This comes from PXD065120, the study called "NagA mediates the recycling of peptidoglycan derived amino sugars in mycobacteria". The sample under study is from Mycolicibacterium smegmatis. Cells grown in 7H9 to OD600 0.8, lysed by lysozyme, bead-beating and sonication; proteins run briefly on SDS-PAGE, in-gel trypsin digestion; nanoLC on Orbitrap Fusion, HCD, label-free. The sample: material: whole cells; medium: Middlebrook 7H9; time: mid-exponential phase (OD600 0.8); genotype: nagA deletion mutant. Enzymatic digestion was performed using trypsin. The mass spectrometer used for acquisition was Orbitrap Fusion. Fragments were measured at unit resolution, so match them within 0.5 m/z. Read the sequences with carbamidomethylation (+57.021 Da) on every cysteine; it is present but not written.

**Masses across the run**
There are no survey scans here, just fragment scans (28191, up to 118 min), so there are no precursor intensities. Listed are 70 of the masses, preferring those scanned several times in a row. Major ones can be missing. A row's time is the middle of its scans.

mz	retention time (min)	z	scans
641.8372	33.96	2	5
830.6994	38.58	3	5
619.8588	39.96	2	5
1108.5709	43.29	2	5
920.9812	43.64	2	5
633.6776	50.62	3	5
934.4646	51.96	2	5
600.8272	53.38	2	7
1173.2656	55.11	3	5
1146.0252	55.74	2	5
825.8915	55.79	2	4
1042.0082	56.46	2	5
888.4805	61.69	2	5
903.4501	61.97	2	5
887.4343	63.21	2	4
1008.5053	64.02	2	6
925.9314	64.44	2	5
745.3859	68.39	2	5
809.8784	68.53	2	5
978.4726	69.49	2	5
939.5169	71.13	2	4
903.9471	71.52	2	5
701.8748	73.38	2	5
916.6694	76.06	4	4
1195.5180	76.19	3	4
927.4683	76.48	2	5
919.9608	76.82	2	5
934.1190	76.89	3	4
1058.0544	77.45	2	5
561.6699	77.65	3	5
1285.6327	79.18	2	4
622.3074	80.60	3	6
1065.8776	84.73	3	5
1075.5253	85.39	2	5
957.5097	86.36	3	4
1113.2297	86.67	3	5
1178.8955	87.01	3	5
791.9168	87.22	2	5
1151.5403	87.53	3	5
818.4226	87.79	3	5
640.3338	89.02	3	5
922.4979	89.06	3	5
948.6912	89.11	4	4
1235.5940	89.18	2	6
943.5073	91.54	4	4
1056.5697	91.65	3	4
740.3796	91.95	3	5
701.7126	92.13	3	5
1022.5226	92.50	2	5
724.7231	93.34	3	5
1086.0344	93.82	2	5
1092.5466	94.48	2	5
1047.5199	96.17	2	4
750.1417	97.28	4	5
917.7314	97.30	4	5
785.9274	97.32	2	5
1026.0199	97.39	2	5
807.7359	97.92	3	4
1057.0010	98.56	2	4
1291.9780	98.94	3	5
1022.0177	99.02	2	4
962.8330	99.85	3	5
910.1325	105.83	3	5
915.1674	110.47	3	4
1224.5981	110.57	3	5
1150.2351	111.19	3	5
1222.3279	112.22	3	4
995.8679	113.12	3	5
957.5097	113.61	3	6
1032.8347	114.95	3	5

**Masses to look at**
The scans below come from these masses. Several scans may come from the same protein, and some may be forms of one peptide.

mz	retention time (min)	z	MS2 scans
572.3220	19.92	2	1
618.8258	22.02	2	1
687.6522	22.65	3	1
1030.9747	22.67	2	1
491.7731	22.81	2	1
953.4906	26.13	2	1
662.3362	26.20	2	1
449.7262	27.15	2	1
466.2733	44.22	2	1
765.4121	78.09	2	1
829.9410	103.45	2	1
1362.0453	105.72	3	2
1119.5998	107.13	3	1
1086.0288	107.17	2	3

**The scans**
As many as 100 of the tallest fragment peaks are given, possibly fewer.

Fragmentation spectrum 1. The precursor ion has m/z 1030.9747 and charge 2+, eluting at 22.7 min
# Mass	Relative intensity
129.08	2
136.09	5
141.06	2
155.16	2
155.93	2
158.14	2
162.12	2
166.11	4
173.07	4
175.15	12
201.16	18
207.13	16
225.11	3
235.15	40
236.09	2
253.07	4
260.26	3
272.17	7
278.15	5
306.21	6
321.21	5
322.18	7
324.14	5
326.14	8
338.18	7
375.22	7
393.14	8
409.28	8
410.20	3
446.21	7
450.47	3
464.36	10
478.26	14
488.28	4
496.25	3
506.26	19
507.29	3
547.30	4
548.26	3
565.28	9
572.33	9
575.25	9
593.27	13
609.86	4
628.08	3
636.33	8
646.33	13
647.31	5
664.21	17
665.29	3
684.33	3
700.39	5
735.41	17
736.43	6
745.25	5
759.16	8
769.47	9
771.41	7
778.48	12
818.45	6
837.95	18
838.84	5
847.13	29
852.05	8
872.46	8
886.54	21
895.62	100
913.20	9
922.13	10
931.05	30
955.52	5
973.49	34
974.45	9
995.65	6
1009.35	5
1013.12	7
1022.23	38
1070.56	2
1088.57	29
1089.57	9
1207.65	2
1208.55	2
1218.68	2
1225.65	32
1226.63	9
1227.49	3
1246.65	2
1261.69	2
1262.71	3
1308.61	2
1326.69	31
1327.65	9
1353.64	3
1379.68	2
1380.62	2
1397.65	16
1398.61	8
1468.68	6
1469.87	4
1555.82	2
Interpretation: AEAPHSAATHDTTAQYAYR
Assignment confidence: 99%
Protein: RNA helicase (rhlE, I7G5C3)
Peaks accounted for:
  175.15 y1
  338.18 y2
  409.28 y3
  572.33 y4
  700.39 y5
  771.41 y6
  872.46 y7
  1088.57 y9
  1225.65 y10
  1326.69 y11
  1397.65 y12
  1468.68 y13
  1555.82 y14
  778.48 y14++
  847.13 y15++
  895.62 y16++
  931.05 y17++
  995.65 y18++
  201.16 b2
  272.17 b3
  506.26 b5
  593.27 b6
  735.41 b8
  158.14 y1-NH3
  321.21 y2-NH3
  1207.65 y10-H2O
  1208.55 y10-NH3
  1308.61 y11-H2O
  1379.68 y12-H2O
  769.47 y14-H2O++
  837.95 y15-H2O++
  886.54 y16-H2O++
  922.13 y17-H2O++
  488.28 b5-H2O
  575.25 b6-H2O
  646.33 b7-H2O
  818.45 b9-H2O
  173.07 a2
  478.26 a5
  565.28 a6
  636.33 a7
  1262.71 a13
  664.21 b7 or y11++
  973.49 y8 or b10
  1022.23 parent-H2O++
  136.09 Imm-Y
  410.20 y3 13C
  507.29 b5 13C
  736.43 b8 13C
  1089.57 y9 13C
  1226.63 y10 13C
  1327.65 y11 13C
  1398.61 y12 13C
  1469.87 y13 13C

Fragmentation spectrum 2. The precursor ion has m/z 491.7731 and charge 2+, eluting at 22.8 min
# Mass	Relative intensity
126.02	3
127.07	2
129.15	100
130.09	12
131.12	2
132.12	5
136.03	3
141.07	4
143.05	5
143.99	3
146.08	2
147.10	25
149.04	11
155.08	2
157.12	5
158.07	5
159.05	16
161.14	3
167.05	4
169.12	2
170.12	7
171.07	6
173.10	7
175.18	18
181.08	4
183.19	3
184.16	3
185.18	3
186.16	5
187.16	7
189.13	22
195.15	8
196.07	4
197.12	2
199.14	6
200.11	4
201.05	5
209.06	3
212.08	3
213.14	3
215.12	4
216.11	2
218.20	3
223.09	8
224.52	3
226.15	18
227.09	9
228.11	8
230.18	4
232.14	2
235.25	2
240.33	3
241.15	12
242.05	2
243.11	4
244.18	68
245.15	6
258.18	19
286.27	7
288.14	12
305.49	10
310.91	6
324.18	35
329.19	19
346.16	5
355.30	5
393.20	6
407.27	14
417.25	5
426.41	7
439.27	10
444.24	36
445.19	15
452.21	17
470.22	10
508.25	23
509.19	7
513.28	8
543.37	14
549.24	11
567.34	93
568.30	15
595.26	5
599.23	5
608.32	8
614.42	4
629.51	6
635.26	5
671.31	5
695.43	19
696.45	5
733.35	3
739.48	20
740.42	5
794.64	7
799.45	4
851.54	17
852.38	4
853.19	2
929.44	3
Interpretation: MGVKPPEPK
Assignment confidence: 99%
Protein: AAA_3 ATPase associated with various cellular activities (MSMEI_3066, I7FDE1)
Peaks accounted for:
  147.10 y1
  244.18 y2
  470.22 y4
  567.34 y5
  695.43 y6
  851.54 y8
  189.13 b2
  288.14 b3
  513.28 b5
  739.48 b7
  129.15 y1-H2O
  226.15 y2-H2O
  452.21 y4-H2O
  549.24 y5-H2O
  161.14 a2
  568.30 y5 13C
  696.45 y6 13C
  740.42 b7 13C
  852.38 y8 13C

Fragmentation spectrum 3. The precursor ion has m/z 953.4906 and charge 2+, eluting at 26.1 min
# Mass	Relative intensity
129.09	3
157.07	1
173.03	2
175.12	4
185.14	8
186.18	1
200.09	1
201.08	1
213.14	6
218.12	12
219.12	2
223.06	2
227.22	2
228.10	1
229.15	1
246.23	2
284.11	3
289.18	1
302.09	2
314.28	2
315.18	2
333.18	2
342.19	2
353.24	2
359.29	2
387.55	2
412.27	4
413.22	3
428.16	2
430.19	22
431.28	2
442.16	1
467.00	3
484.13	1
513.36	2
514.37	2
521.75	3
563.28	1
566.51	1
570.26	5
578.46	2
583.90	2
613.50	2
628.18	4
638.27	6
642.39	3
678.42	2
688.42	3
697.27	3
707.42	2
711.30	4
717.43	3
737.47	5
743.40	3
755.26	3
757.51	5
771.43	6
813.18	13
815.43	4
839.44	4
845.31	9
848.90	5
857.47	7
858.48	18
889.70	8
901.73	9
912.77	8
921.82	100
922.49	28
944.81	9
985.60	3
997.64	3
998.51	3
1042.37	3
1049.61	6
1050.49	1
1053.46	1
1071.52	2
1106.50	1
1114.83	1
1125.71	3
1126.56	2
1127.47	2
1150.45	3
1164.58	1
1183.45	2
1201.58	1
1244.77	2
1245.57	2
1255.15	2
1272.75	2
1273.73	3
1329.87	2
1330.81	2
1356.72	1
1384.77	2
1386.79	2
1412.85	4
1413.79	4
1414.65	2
Interpretation: IVTATREPEKFGM[Oxidation]PDAK
Assignment confidence: 99%
Protein: AAA_3 ATPase associated with various cellular activities (MSMEI_3066, I7FDE1)
Peaks accounted for:
  218.12 y2
  430.19 y4
  213.14 b2
  642.39 b6
  771.43 b7
  997.64 b9
  1125.71 b10
  1272.75 b11
  845.31 b15++
  129.09 y1-H2O
  412.27 y4-H2O
  185.14 a2
  743.40 a7
  944.81 parent-H2O++
  431.28 y4 13C
  1126.56 b10 13C

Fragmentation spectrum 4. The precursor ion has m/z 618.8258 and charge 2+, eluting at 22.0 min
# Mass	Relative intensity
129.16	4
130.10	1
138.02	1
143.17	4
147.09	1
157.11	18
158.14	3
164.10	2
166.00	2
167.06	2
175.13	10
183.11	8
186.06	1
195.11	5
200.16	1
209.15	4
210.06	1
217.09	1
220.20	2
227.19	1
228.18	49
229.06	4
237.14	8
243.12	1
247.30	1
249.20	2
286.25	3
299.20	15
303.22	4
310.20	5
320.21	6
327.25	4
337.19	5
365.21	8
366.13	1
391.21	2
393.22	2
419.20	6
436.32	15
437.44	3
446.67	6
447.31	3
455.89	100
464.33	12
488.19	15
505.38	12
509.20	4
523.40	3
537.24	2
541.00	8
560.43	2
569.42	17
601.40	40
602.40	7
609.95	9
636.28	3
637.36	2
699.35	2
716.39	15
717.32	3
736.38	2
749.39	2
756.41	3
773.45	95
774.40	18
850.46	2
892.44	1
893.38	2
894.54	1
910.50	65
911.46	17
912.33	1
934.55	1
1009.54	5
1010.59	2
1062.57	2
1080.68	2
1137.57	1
Interpretation: VGAVHGDLGQGAR
Assignment confidence: 99%
Protein: RNA helicase (rhlE, I7G5C3)
Peaks accounted for:
  175.13 y1
  303.22 y3
  488.19 y5
  601.40 y6
  716.39 y7
  773.45 y8
  910.50 y9
  455.89 y9++
  1009.54 y10
  505.38 y10++
  1080.68 y11
  541.00 y11++
  569.42 y12++
  157.11 b2
  228.18 b3
  327.25 b4
  464.33 b5
  636.28 b7
  749.39 b8
  934.55 b10
  286.25 y3-NH3
  699.35 y7-NH3
  756.41 y8-NH3
  893.38 y9-NH3
  129.16 a2
  299.20 a4
  436.32 a5
  609.95 parent-H2O++
  602.40 y6 13C
  637.36 b7 13C
  717.32 y7 13C
  774.40 y8 13C
  894.54 y9-NH3 13C
  911.46 y9 13C
  1010.59 y10 13C

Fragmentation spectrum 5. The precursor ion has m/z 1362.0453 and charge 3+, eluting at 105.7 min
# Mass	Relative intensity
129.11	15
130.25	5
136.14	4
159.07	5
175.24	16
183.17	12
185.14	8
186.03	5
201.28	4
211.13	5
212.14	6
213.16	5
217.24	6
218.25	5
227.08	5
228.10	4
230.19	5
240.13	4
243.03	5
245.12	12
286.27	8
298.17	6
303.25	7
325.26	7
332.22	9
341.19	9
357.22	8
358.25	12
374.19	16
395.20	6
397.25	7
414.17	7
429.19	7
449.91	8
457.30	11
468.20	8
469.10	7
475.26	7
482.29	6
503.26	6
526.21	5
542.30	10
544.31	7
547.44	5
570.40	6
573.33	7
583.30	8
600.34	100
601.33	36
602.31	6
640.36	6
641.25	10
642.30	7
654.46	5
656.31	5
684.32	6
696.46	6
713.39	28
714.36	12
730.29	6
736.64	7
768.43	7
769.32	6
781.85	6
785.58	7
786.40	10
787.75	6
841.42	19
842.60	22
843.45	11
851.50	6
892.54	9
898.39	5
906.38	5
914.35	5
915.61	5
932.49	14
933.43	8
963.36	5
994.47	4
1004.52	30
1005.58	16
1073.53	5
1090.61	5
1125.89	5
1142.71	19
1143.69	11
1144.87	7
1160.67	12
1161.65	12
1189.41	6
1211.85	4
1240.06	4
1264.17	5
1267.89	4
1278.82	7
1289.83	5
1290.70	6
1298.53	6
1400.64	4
Interpretation: KISIGGQTFPLPSPFLVMATQNPIEQEGVYQLPEAQR
Assignment confidence: 90%
Protein: AAA_3 ATPase associated with various cellular activities (MSMEI_3066, I7FDE1)
Peaks accounted for:
  175.24 y1
  303.25 y2
  374.19 y3
  503.26 y4
  600.34 y5
  713.39 y6
  841.42 y7
  1004.52 y8
  1160.67 y10
  684.32 b7
  785.58 b8
  932.49 b9
  1142.71 b11
  786.40 b15++
  842.60 b16++
  583.30 y5-NH3
  1400.64 y12-NH3
  482.29 b5-NH3
  768.43 b8-NH3
  357.22 y3-NH3 or y6++
  136.14 Imm-Y
  601.33 y5 13C
  714.36 y6 13C
  933.43 b9 13C
  1005.58 y8 13C
  1143.69 b11 13C

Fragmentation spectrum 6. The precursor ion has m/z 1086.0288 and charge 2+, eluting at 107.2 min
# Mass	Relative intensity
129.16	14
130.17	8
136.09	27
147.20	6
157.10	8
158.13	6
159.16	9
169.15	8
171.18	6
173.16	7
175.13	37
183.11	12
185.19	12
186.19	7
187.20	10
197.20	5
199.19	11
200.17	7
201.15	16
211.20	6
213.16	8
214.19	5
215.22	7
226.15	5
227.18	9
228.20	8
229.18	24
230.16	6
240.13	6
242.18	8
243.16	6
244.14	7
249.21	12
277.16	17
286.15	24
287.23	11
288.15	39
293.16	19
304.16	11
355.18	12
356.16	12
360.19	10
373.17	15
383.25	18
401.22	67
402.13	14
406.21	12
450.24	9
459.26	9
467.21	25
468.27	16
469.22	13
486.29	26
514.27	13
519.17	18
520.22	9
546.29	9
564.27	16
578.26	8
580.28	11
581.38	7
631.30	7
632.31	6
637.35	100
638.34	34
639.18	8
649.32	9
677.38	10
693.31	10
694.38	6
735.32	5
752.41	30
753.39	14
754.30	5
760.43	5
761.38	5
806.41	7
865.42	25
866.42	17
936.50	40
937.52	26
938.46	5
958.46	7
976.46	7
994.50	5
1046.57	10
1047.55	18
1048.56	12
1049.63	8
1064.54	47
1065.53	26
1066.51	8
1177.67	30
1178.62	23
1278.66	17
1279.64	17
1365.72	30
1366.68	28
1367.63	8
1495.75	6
Interpretation: LDGDLYESTIQALDGLYER
Assignment confidence: 99%
Protein: Rmt4 (rmt4, Q2YHI1)
Peaks accounted for:
  175.13 y1
  304.16 y2
  467.21 y3
  580.28 y4
  637.35 y5
  752.41 y6
  865.42 y7
  936.50 y8
  1064.54 y9
  1177.67 y10
  1278.66 y11
  1365.72 y12
  229.18 b2
  286.15 b3
  401.22 b4
  514.27 b5
  677.38 b6
  806.41 b7
  994.50 b9
  157.10 y1-H2O
  450.24 y3-NH3
  735.32 y6-NH3
  1046.57 y9-H2O
  1047.55 y9-NH3
  211.20 b2-H2O
  383.25 b4-H2O
  976.46 b9-H2O
  201.15 a2
  373.17 a4
  486.29 a5
  649.32 a6
  136.09 Imm-Y
  402.13 b4 13C
  638.34 y5 13C
  753.39 y6 13C
  866.42 y7 13C
  937.52 y8 13C
  1048.56 y9-NH3 13C
  1065.53 y9 13C
  1178.62 y10 13C
  1279.64 y11 13C
  1366.68 y12 13C

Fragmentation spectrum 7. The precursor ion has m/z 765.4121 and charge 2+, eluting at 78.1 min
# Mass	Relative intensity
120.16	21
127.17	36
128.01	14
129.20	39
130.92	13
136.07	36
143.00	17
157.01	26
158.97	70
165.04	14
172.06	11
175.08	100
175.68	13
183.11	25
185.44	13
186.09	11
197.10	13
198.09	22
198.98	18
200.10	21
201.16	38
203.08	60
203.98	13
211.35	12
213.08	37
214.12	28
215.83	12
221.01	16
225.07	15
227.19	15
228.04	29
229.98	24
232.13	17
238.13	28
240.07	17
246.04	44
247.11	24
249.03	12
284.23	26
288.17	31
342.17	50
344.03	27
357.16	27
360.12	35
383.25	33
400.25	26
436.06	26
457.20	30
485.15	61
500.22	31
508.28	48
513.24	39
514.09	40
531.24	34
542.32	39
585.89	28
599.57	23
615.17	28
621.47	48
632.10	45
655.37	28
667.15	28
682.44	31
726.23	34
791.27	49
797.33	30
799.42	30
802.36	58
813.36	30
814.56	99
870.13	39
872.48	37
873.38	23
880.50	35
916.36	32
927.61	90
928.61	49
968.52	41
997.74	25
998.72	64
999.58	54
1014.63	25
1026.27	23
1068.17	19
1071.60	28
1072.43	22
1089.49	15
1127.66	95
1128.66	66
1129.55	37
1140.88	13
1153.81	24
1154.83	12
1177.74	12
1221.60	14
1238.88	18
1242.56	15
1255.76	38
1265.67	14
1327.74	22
Interpretation: TGEIDVLVATDVAAR
Assignment confidence: 99%
Protein: RNA helicase (rhlE, I7G5C3)
Peaks accounted for:
  175.08 y1
  246.04 y2
  531.24 y5
  802.36 y8
  1014.63 y10
  1129.55 y11
  1242.56 y12
  158.97 b2
  288.17 b3
  615.17 b6
  157.01 y1-H2O
  228.04 y2-H2O
  130.92 a2
  799.42 a8

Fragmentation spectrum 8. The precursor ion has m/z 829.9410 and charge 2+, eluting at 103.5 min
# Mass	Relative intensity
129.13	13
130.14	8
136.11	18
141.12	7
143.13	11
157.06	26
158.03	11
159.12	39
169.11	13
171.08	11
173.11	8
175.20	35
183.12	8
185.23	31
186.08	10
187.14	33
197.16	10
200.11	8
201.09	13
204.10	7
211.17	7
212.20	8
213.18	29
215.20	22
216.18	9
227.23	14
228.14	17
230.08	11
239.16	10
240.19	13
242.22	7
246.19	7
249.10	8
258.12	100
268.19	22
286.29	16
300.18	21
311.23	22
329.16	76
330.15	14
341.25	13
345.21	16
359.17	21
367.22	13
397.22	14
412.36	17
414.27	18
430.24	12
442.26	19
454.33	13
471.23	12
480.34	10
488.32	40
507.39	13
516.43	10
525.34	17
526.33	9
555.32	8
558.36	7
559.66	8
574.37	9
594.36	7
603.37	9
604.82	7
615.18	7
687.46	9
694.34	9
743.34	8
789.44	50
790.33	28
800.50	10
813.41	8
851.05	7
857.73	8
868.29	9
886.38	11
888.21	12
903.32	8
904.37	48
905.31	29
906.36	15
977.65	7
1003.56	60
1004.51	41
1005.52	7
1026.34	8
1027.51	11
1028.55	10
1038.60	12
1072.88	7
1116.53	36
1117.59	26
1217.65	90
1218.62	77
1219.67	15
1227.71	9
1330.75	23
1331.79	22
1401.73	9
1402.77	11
Interpretation: TGVAITLVDWDELAR
Assignment confidence: 99%
Protein: RNA helicase (rhlE, I7G5C3)
Peaks accounted for:
  175.20 y1
  246.19 y2
  359.17 y3
  488.32 y4
  603.37 y5
  789.44 y6
  904.37 y7
  1003.56 y8
  1116.53 y9
  1217.65 y10
  1330.75 y11
  1401.73 y12
  258.12 b3
  329.16 b4
  442.26 b5
  157.06 y1-H2O
  228.14 y2-H2O
  341.25 y3-H2O
  141.12 b2-H2O
  240.19 b3-H2O
  311.23 b4-H2O
  525.34 b6-H2O
  1038.60 b10-H2O
  230.08 a3
  414.27 a5
  790.33 y6 13C
  905.31 y7 13C
  1004.51 y8 13C
  1117.59 y9 13C
  1218.62 y10 13C
  1331.79 y11 13C

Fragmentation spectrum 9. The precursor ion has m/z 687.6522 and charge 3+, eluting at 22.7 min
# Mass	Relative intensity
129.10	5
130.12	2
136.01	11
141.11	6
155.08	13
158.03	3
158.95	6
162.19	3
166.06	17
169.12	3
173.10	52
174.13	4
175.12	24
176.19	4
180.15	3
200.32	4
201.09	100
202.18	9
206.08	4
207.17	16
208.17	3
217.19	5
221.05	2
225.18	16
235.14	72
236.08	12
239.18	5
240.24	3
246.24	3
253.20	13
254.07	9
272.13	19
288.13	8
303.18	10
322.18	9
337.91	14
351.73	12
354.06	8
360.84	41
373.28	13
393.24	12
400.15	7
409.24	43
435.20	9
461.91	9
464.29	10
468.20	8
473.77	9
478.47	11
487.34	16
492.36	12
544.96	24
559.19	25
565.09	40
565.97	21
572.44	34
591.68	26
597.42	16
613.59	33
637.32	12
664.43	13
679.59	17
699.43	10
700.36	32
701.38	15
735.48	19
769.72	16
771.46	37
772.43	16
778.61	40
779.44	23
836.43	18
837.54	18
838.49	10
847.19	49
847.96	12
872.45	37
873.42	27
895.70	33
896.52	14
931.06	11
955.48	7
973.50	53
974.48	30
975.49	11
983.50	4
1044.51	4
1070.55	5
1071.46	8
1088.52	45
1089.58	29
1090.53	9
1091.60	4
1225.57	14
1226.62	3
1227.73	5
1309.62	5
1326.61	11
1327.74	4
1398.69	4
Same neutral mass as scan 1, in a different charge state and at about the same time. Recurring here: scan 1's y6, y7, y10, y11, y14++, y15++, y16++ and y17++.
Interpretation: AEAPHSAATHDTTAQYAYR
Assignment confidence: 99%
Protein: RNA helicase (rhlE, I7G5C3)
Peaks accounted for:
  175.12 y1
  409.24 y3
  572.44 y4
  700.36 y5
  771.46 y6
  872.45 y7
  1225.57 y10
  613.59 y10++
  1326.61 y11
  699.43 y12++
  778.61 y14++
  847.19 y15++
  565.09 y15+++
  895.70 y16++
  597.42 y16+++
  931.06 y17++
  201.09 b2
  272.13 b3
  836.43 b9
  158.03 y1-NH3
  1071.46 y9-NH3
  1309.62 y11-NH3
  173.10 a2
  487.34 b10++ or y8++
  544.96 y9++ or b11++
  973.50 y8 or b10
  1088.52 y9 or b11
  136.01 Imm-Y
  701.38 y5 13C
  772.43 y6 13C
  1226.62 y10 13C
  1327.74 y11 13C

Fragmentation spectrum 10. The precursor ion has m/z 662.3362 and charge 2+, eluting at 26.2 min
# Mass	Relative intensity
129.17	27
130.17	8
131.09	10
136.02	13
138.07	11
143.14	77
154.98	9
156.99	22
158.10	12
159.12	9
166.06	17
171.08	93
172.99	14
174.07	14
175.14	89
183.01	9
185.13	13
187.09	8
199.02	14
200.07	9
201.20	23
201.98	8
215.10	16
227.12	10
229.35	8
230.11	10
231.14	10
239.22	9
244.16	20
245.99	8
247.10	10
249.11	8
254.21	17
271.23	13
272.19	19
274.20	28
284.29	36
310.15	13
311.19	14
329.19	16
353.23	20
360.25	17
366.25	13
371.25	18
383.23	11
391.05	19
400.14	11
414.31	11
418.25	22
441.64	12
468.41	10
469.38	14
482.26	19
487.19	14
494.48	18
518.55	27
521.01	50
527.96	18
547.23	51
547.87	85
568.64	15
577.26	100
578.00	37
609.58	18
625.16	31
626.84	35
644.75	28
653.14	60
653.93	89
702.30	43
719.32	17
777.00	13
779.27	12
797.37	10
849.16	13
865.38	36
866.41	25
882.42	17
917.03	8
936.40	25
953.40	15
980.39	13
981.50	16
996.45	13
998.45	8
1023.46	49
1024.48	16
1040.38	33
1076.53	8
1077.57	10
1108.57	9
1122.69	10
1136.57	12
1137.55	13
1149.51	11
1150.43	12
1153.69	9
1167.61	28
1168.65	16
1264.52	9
Interpretation: AVLSAYGDESRR
Assignment confidence: 99%
Protein: Rmt4 (rmt4, Q2YHI1)
Peaks accounted for:
  175.14 y1
  418.25 y3
  547.23 y4
  719.32 y6
  360.25 y6++
  882.42 y7
  441.64 y7++
  953.40 y8
  1040.38 y9
  521.01 y9++
  577.26 y10++
  626.84 y11++
  171.08 b2
  284.29 b3
  371.25 b4
  1149.51 b11
  702.30 y6-NH3
  865.38 y7-NH3
  936.40 y8-NH3
  1023.46 y9-NH3
  353.23 b4-H2O
  143.14 a2
  414.31 a5
  653.14 parent-H2O++
  136.02 Imm-Y
  866.41 y7-NH3 13C
  1024.48 y9-NH3 13C

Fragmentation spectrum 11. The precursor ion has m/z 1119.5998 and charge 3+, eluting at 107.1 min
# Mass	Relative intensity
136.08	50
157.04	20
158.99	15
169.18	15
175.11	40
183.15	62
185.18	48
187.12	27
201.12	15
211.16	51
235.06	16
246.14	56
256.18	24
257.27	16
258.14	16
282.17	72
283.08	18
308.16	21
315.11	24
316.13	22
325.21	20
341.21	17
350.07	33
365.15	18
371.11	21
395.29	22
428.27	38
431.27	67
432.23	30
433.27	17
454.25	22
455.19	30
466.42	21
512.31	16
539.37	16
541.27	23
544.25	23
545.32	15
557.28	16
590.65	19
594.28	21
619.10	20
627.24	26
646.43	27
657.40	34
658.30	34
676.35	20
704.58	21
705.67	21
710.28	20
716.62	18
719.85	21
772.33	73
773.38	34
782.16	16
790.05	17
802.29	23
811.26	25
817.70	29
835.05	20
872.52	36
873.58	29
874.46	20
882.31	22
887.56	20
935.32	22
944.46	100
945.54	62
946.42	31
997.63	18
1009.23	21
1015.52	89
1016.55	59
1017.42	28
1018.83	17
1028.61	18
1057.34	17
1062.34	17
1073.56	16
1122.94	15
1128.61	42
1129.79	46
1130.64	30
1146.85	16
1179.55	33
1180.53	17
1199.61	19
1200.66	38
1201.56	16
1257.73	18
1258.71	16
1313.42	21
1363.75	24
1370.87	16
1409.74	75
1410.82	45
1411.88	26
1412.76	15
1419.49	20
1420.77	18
Interpretation: ALAENGIEHPFAIQELTLPLALAGDDLIGQAR
Assignment confidence: 99%
Protein: RNA helicase (rhlE, I7G5C3)
Peaks accounted for:
  175.11 y1
  246.14 y2
  431.27 y4
  544.25 y5
  657.40 y6
  772.33 y7
  887.56 y8
  944.46 y9
  1015.52 y10
  1128.61 y11
  1199.61 y12
  1409.74 y14
  997.63 y19++
  185.18 b2
  256.18 b3
  1179.55 b11
  1363.75 b13
  157.04 a2 or y1-H2O
  773.38 y7 13C
  945.54 y9 13C
  1016.55 y10 13C
  1180.53 b11 13C
  1410.82 y14 13C

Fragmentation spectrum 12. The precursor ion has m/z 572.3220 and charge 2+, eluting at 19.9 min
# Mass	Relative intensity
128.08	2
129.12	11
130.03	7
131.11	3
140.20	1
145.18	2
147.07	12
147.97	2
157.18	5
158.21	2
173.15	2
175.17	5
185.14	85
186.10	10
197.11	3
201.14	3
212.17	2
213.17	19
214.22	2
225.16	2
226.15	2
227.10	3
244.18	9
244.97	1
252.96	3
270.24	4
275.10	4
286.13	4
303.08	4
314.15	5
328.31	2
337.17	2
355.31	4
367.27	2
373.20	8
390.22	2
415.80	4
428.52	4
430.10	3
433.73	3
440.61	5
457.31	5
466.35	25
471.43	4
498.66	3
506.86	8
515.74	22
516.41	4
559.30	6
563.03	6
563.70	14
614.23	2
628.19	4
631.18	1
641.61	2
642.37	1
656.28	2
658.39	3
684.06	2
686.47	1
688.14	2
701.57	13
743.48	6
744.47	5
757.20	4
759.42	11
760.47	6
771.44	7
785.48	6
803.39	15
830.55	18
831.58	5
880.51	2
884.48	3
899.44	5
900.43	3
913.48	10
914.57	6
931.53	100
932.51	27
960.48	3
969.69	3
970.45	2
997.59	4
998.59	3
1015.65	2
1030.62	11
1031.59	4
Against scan 3, this peptide measures about 762.34 Da lighter. The peaks in common include that scan's b2, b7 and b9.
Interpretation: IVTATREPEK
Assignment confidence: 99%
Protein: AAA_3 ATPase associated with various cellular activities (MSMEI_3066, I7FDE1)
Peaks accounted for:
  147.07 y1
  373.20 y3
  658.39 y5
  759.42 y6
  830.55 y7
  931.53 y8
  466.35 y8++
  1030.62 y9
  515.74 y9++
  213.17 b2
  314.15 b3
  771.44 b7
  997.59 b9
  129.12 y1-H2O
  913.48 y8-H2O
  506.86 y9-H2O++
  367.27 b4-H2O
  185.14 a2
  286.13 a3
  743.48 a7
  760.47 y6 13C
  831.58 y7 13C
  914.57 y8-H2O 13C
  932.51 y8 13C
  1031.59 y9 13C

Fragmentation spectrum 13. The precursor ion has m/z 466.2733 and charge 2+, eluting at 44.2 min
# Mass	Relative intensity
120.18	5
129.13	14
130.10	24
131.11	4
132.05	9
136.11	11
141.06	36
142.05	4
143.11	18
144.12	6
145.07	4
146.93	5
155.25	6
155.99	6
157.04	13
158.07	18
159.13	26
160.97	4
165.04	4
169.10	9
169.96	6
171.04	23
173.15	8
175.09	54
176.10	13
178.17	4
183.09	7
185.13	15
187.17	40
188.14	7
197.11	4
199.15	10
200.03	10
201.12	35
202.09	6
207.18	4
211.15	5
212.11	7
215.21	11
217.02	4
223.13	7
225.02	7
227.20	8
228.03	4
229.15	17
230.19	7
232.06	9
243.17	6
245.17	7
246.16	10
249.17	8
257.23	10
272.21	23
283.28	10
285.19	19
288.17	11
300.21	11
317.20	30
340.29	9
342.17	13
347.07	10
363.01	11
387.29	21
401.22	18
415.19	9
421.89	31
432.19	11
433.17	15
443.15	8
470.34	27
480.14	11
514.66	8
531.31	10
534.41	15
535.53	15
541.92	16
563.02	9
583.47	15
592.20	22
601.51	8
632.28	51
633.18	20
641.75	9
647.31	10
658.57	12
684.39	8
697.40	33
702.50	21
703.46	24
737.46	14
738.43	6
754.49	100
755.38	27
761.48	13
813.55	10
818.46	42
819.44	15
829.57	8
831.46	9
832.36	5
Interpretation: IGNLM[Oxidation]LVR
Assignment confidence: 90%
Protein: Rmt4 (rmt4, Q2YHI1)
Peaks accounted for:
  175.09 y1
  387.29 y3
  534.41 y4
  647.31 y5
  761.48 y6
  818.46 y7
  171.04 b2
  285.19 b3
  158.07 y1-NH3
  143.11 a2
  257.23 a3 or y2-NH3
  819.44 y7 13C

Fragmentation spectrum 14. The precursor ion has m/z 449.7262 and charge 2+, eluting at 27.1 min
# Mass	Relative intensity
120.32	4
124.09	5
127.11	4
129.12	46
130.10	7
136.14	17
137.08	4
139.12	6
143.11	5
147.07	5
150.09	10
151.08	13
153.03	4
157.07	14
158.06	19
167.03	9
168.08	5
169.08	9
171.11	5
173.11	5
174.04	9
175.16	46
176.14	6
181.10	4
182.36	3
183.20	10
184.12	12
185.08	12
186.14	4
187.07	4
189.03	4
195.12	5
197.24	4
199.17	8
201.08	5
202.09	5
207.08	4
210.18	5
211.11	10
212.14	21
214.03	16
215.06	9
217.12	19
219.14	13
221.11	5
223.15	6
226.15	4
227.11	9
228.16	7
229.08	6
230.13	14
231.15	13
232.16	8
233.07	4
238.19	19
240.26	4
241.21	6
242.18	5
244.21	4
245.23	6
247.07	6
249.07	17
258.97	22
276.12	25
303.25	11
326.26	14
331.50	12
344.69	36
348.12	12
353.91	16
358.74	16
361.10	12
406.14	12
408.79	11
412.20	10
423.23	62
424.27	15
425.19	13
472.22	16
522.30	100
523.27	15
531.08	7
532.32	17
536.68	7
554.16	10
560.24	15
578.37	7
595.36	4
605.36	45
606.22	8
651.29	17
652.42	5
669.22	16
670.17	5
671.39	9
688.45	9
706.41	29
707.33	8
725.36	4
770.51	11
Interpretation: GATM[Oxidation]VFTR
Assignment confidence: 99%
Protein: RNA helicase (rhlE, I7G5C3)
Peaks accounted for:
  175.16 y1
  276.12 y2
  423.23 y3
  522.30 y4
  669.22 y5
  770.51 y6
  129.12 b2
  230.13 b3
  157.07 y1-H2O
  158.06 y1-NH3
  651.29 y5-H2O
  212.14 b3-H2O
  605.36 b6-H2O
  706.41 b7-H2O
  424.27 y3 13C
  523.27 y4 13C
  606.22 b6-H2O 13C
  652.42 y5-H2O 13C
  670.17 y5 13C
  707.33 b7-H2O 13C

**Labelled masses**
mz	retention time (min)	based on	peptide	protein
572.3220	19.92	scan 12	IVTATREPEK	AAA_3 ATPase associated with various cellular activities (I7FDE1)
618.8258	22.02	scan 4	VGAVHGDLGQGAR	rhlE
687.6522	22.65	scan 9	AEAPHSAATHDTTAQYAYR	rhlE
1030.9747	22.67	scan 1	AEAPHSAATHDTTAQYAYR	rhlE
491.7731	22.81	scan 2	MGVKPPEPK	AAA_3 ATPase associated with various cellular activities (I7FDE1)
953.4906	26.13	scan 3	IVTATREPEKFGM[Oxidation]PDAK	AAA_3 ATPase associated with various cellular activities (I7FDE1)
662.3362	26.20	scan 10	AVLSAYGDESRR	rmt4
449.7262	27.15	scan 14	GATM[Oxidation]VFTR	rhlE
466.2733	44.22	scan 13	IGNLM[Oxidation]LVR	rmt4
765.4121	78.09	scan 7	TGEIDVLVATDVAAR	rhlE
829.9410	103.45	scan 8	TGVAITLVDWDELAR	rhlE
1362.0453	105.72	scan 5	KISIGGQTFPLPSPFLVMATQNPIEQEGVYQLPEAQR	AAA_3 ATPase associated with various cellular activities (I7FDE1)
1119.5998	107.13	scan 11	ALAENGIEHPFAIQELTLPLALAGDDLIGQAR	rhlE
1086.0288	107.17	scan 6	LDGDLYESTIQALDGLYER	rmt4

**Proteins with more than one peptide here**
- Scans 1, 4, 7, 8, 9, 11 and 14: 6 peptides of RNA helicase (rhlE, I7G5C3). These scans cover residues 32-63, 232-250, 270-277, 296-308, 317-331 and 366-380 of its 514 residues.
- Scans 2, 3, 5 and 12: 4 peptides of AAA_3 ATPase associated with various cellular activities (MSMEI_3066, I7FDE1). These scans cover residues 171-207, 231-239 and 270-286 of its 387 residues.
- Scans 6, 10 and 13: 3 peptides of Rmt4 (rmt4, Q2YHI1). These scans cover residues 41-48, 111-122 and 200-218 of its 266 residues.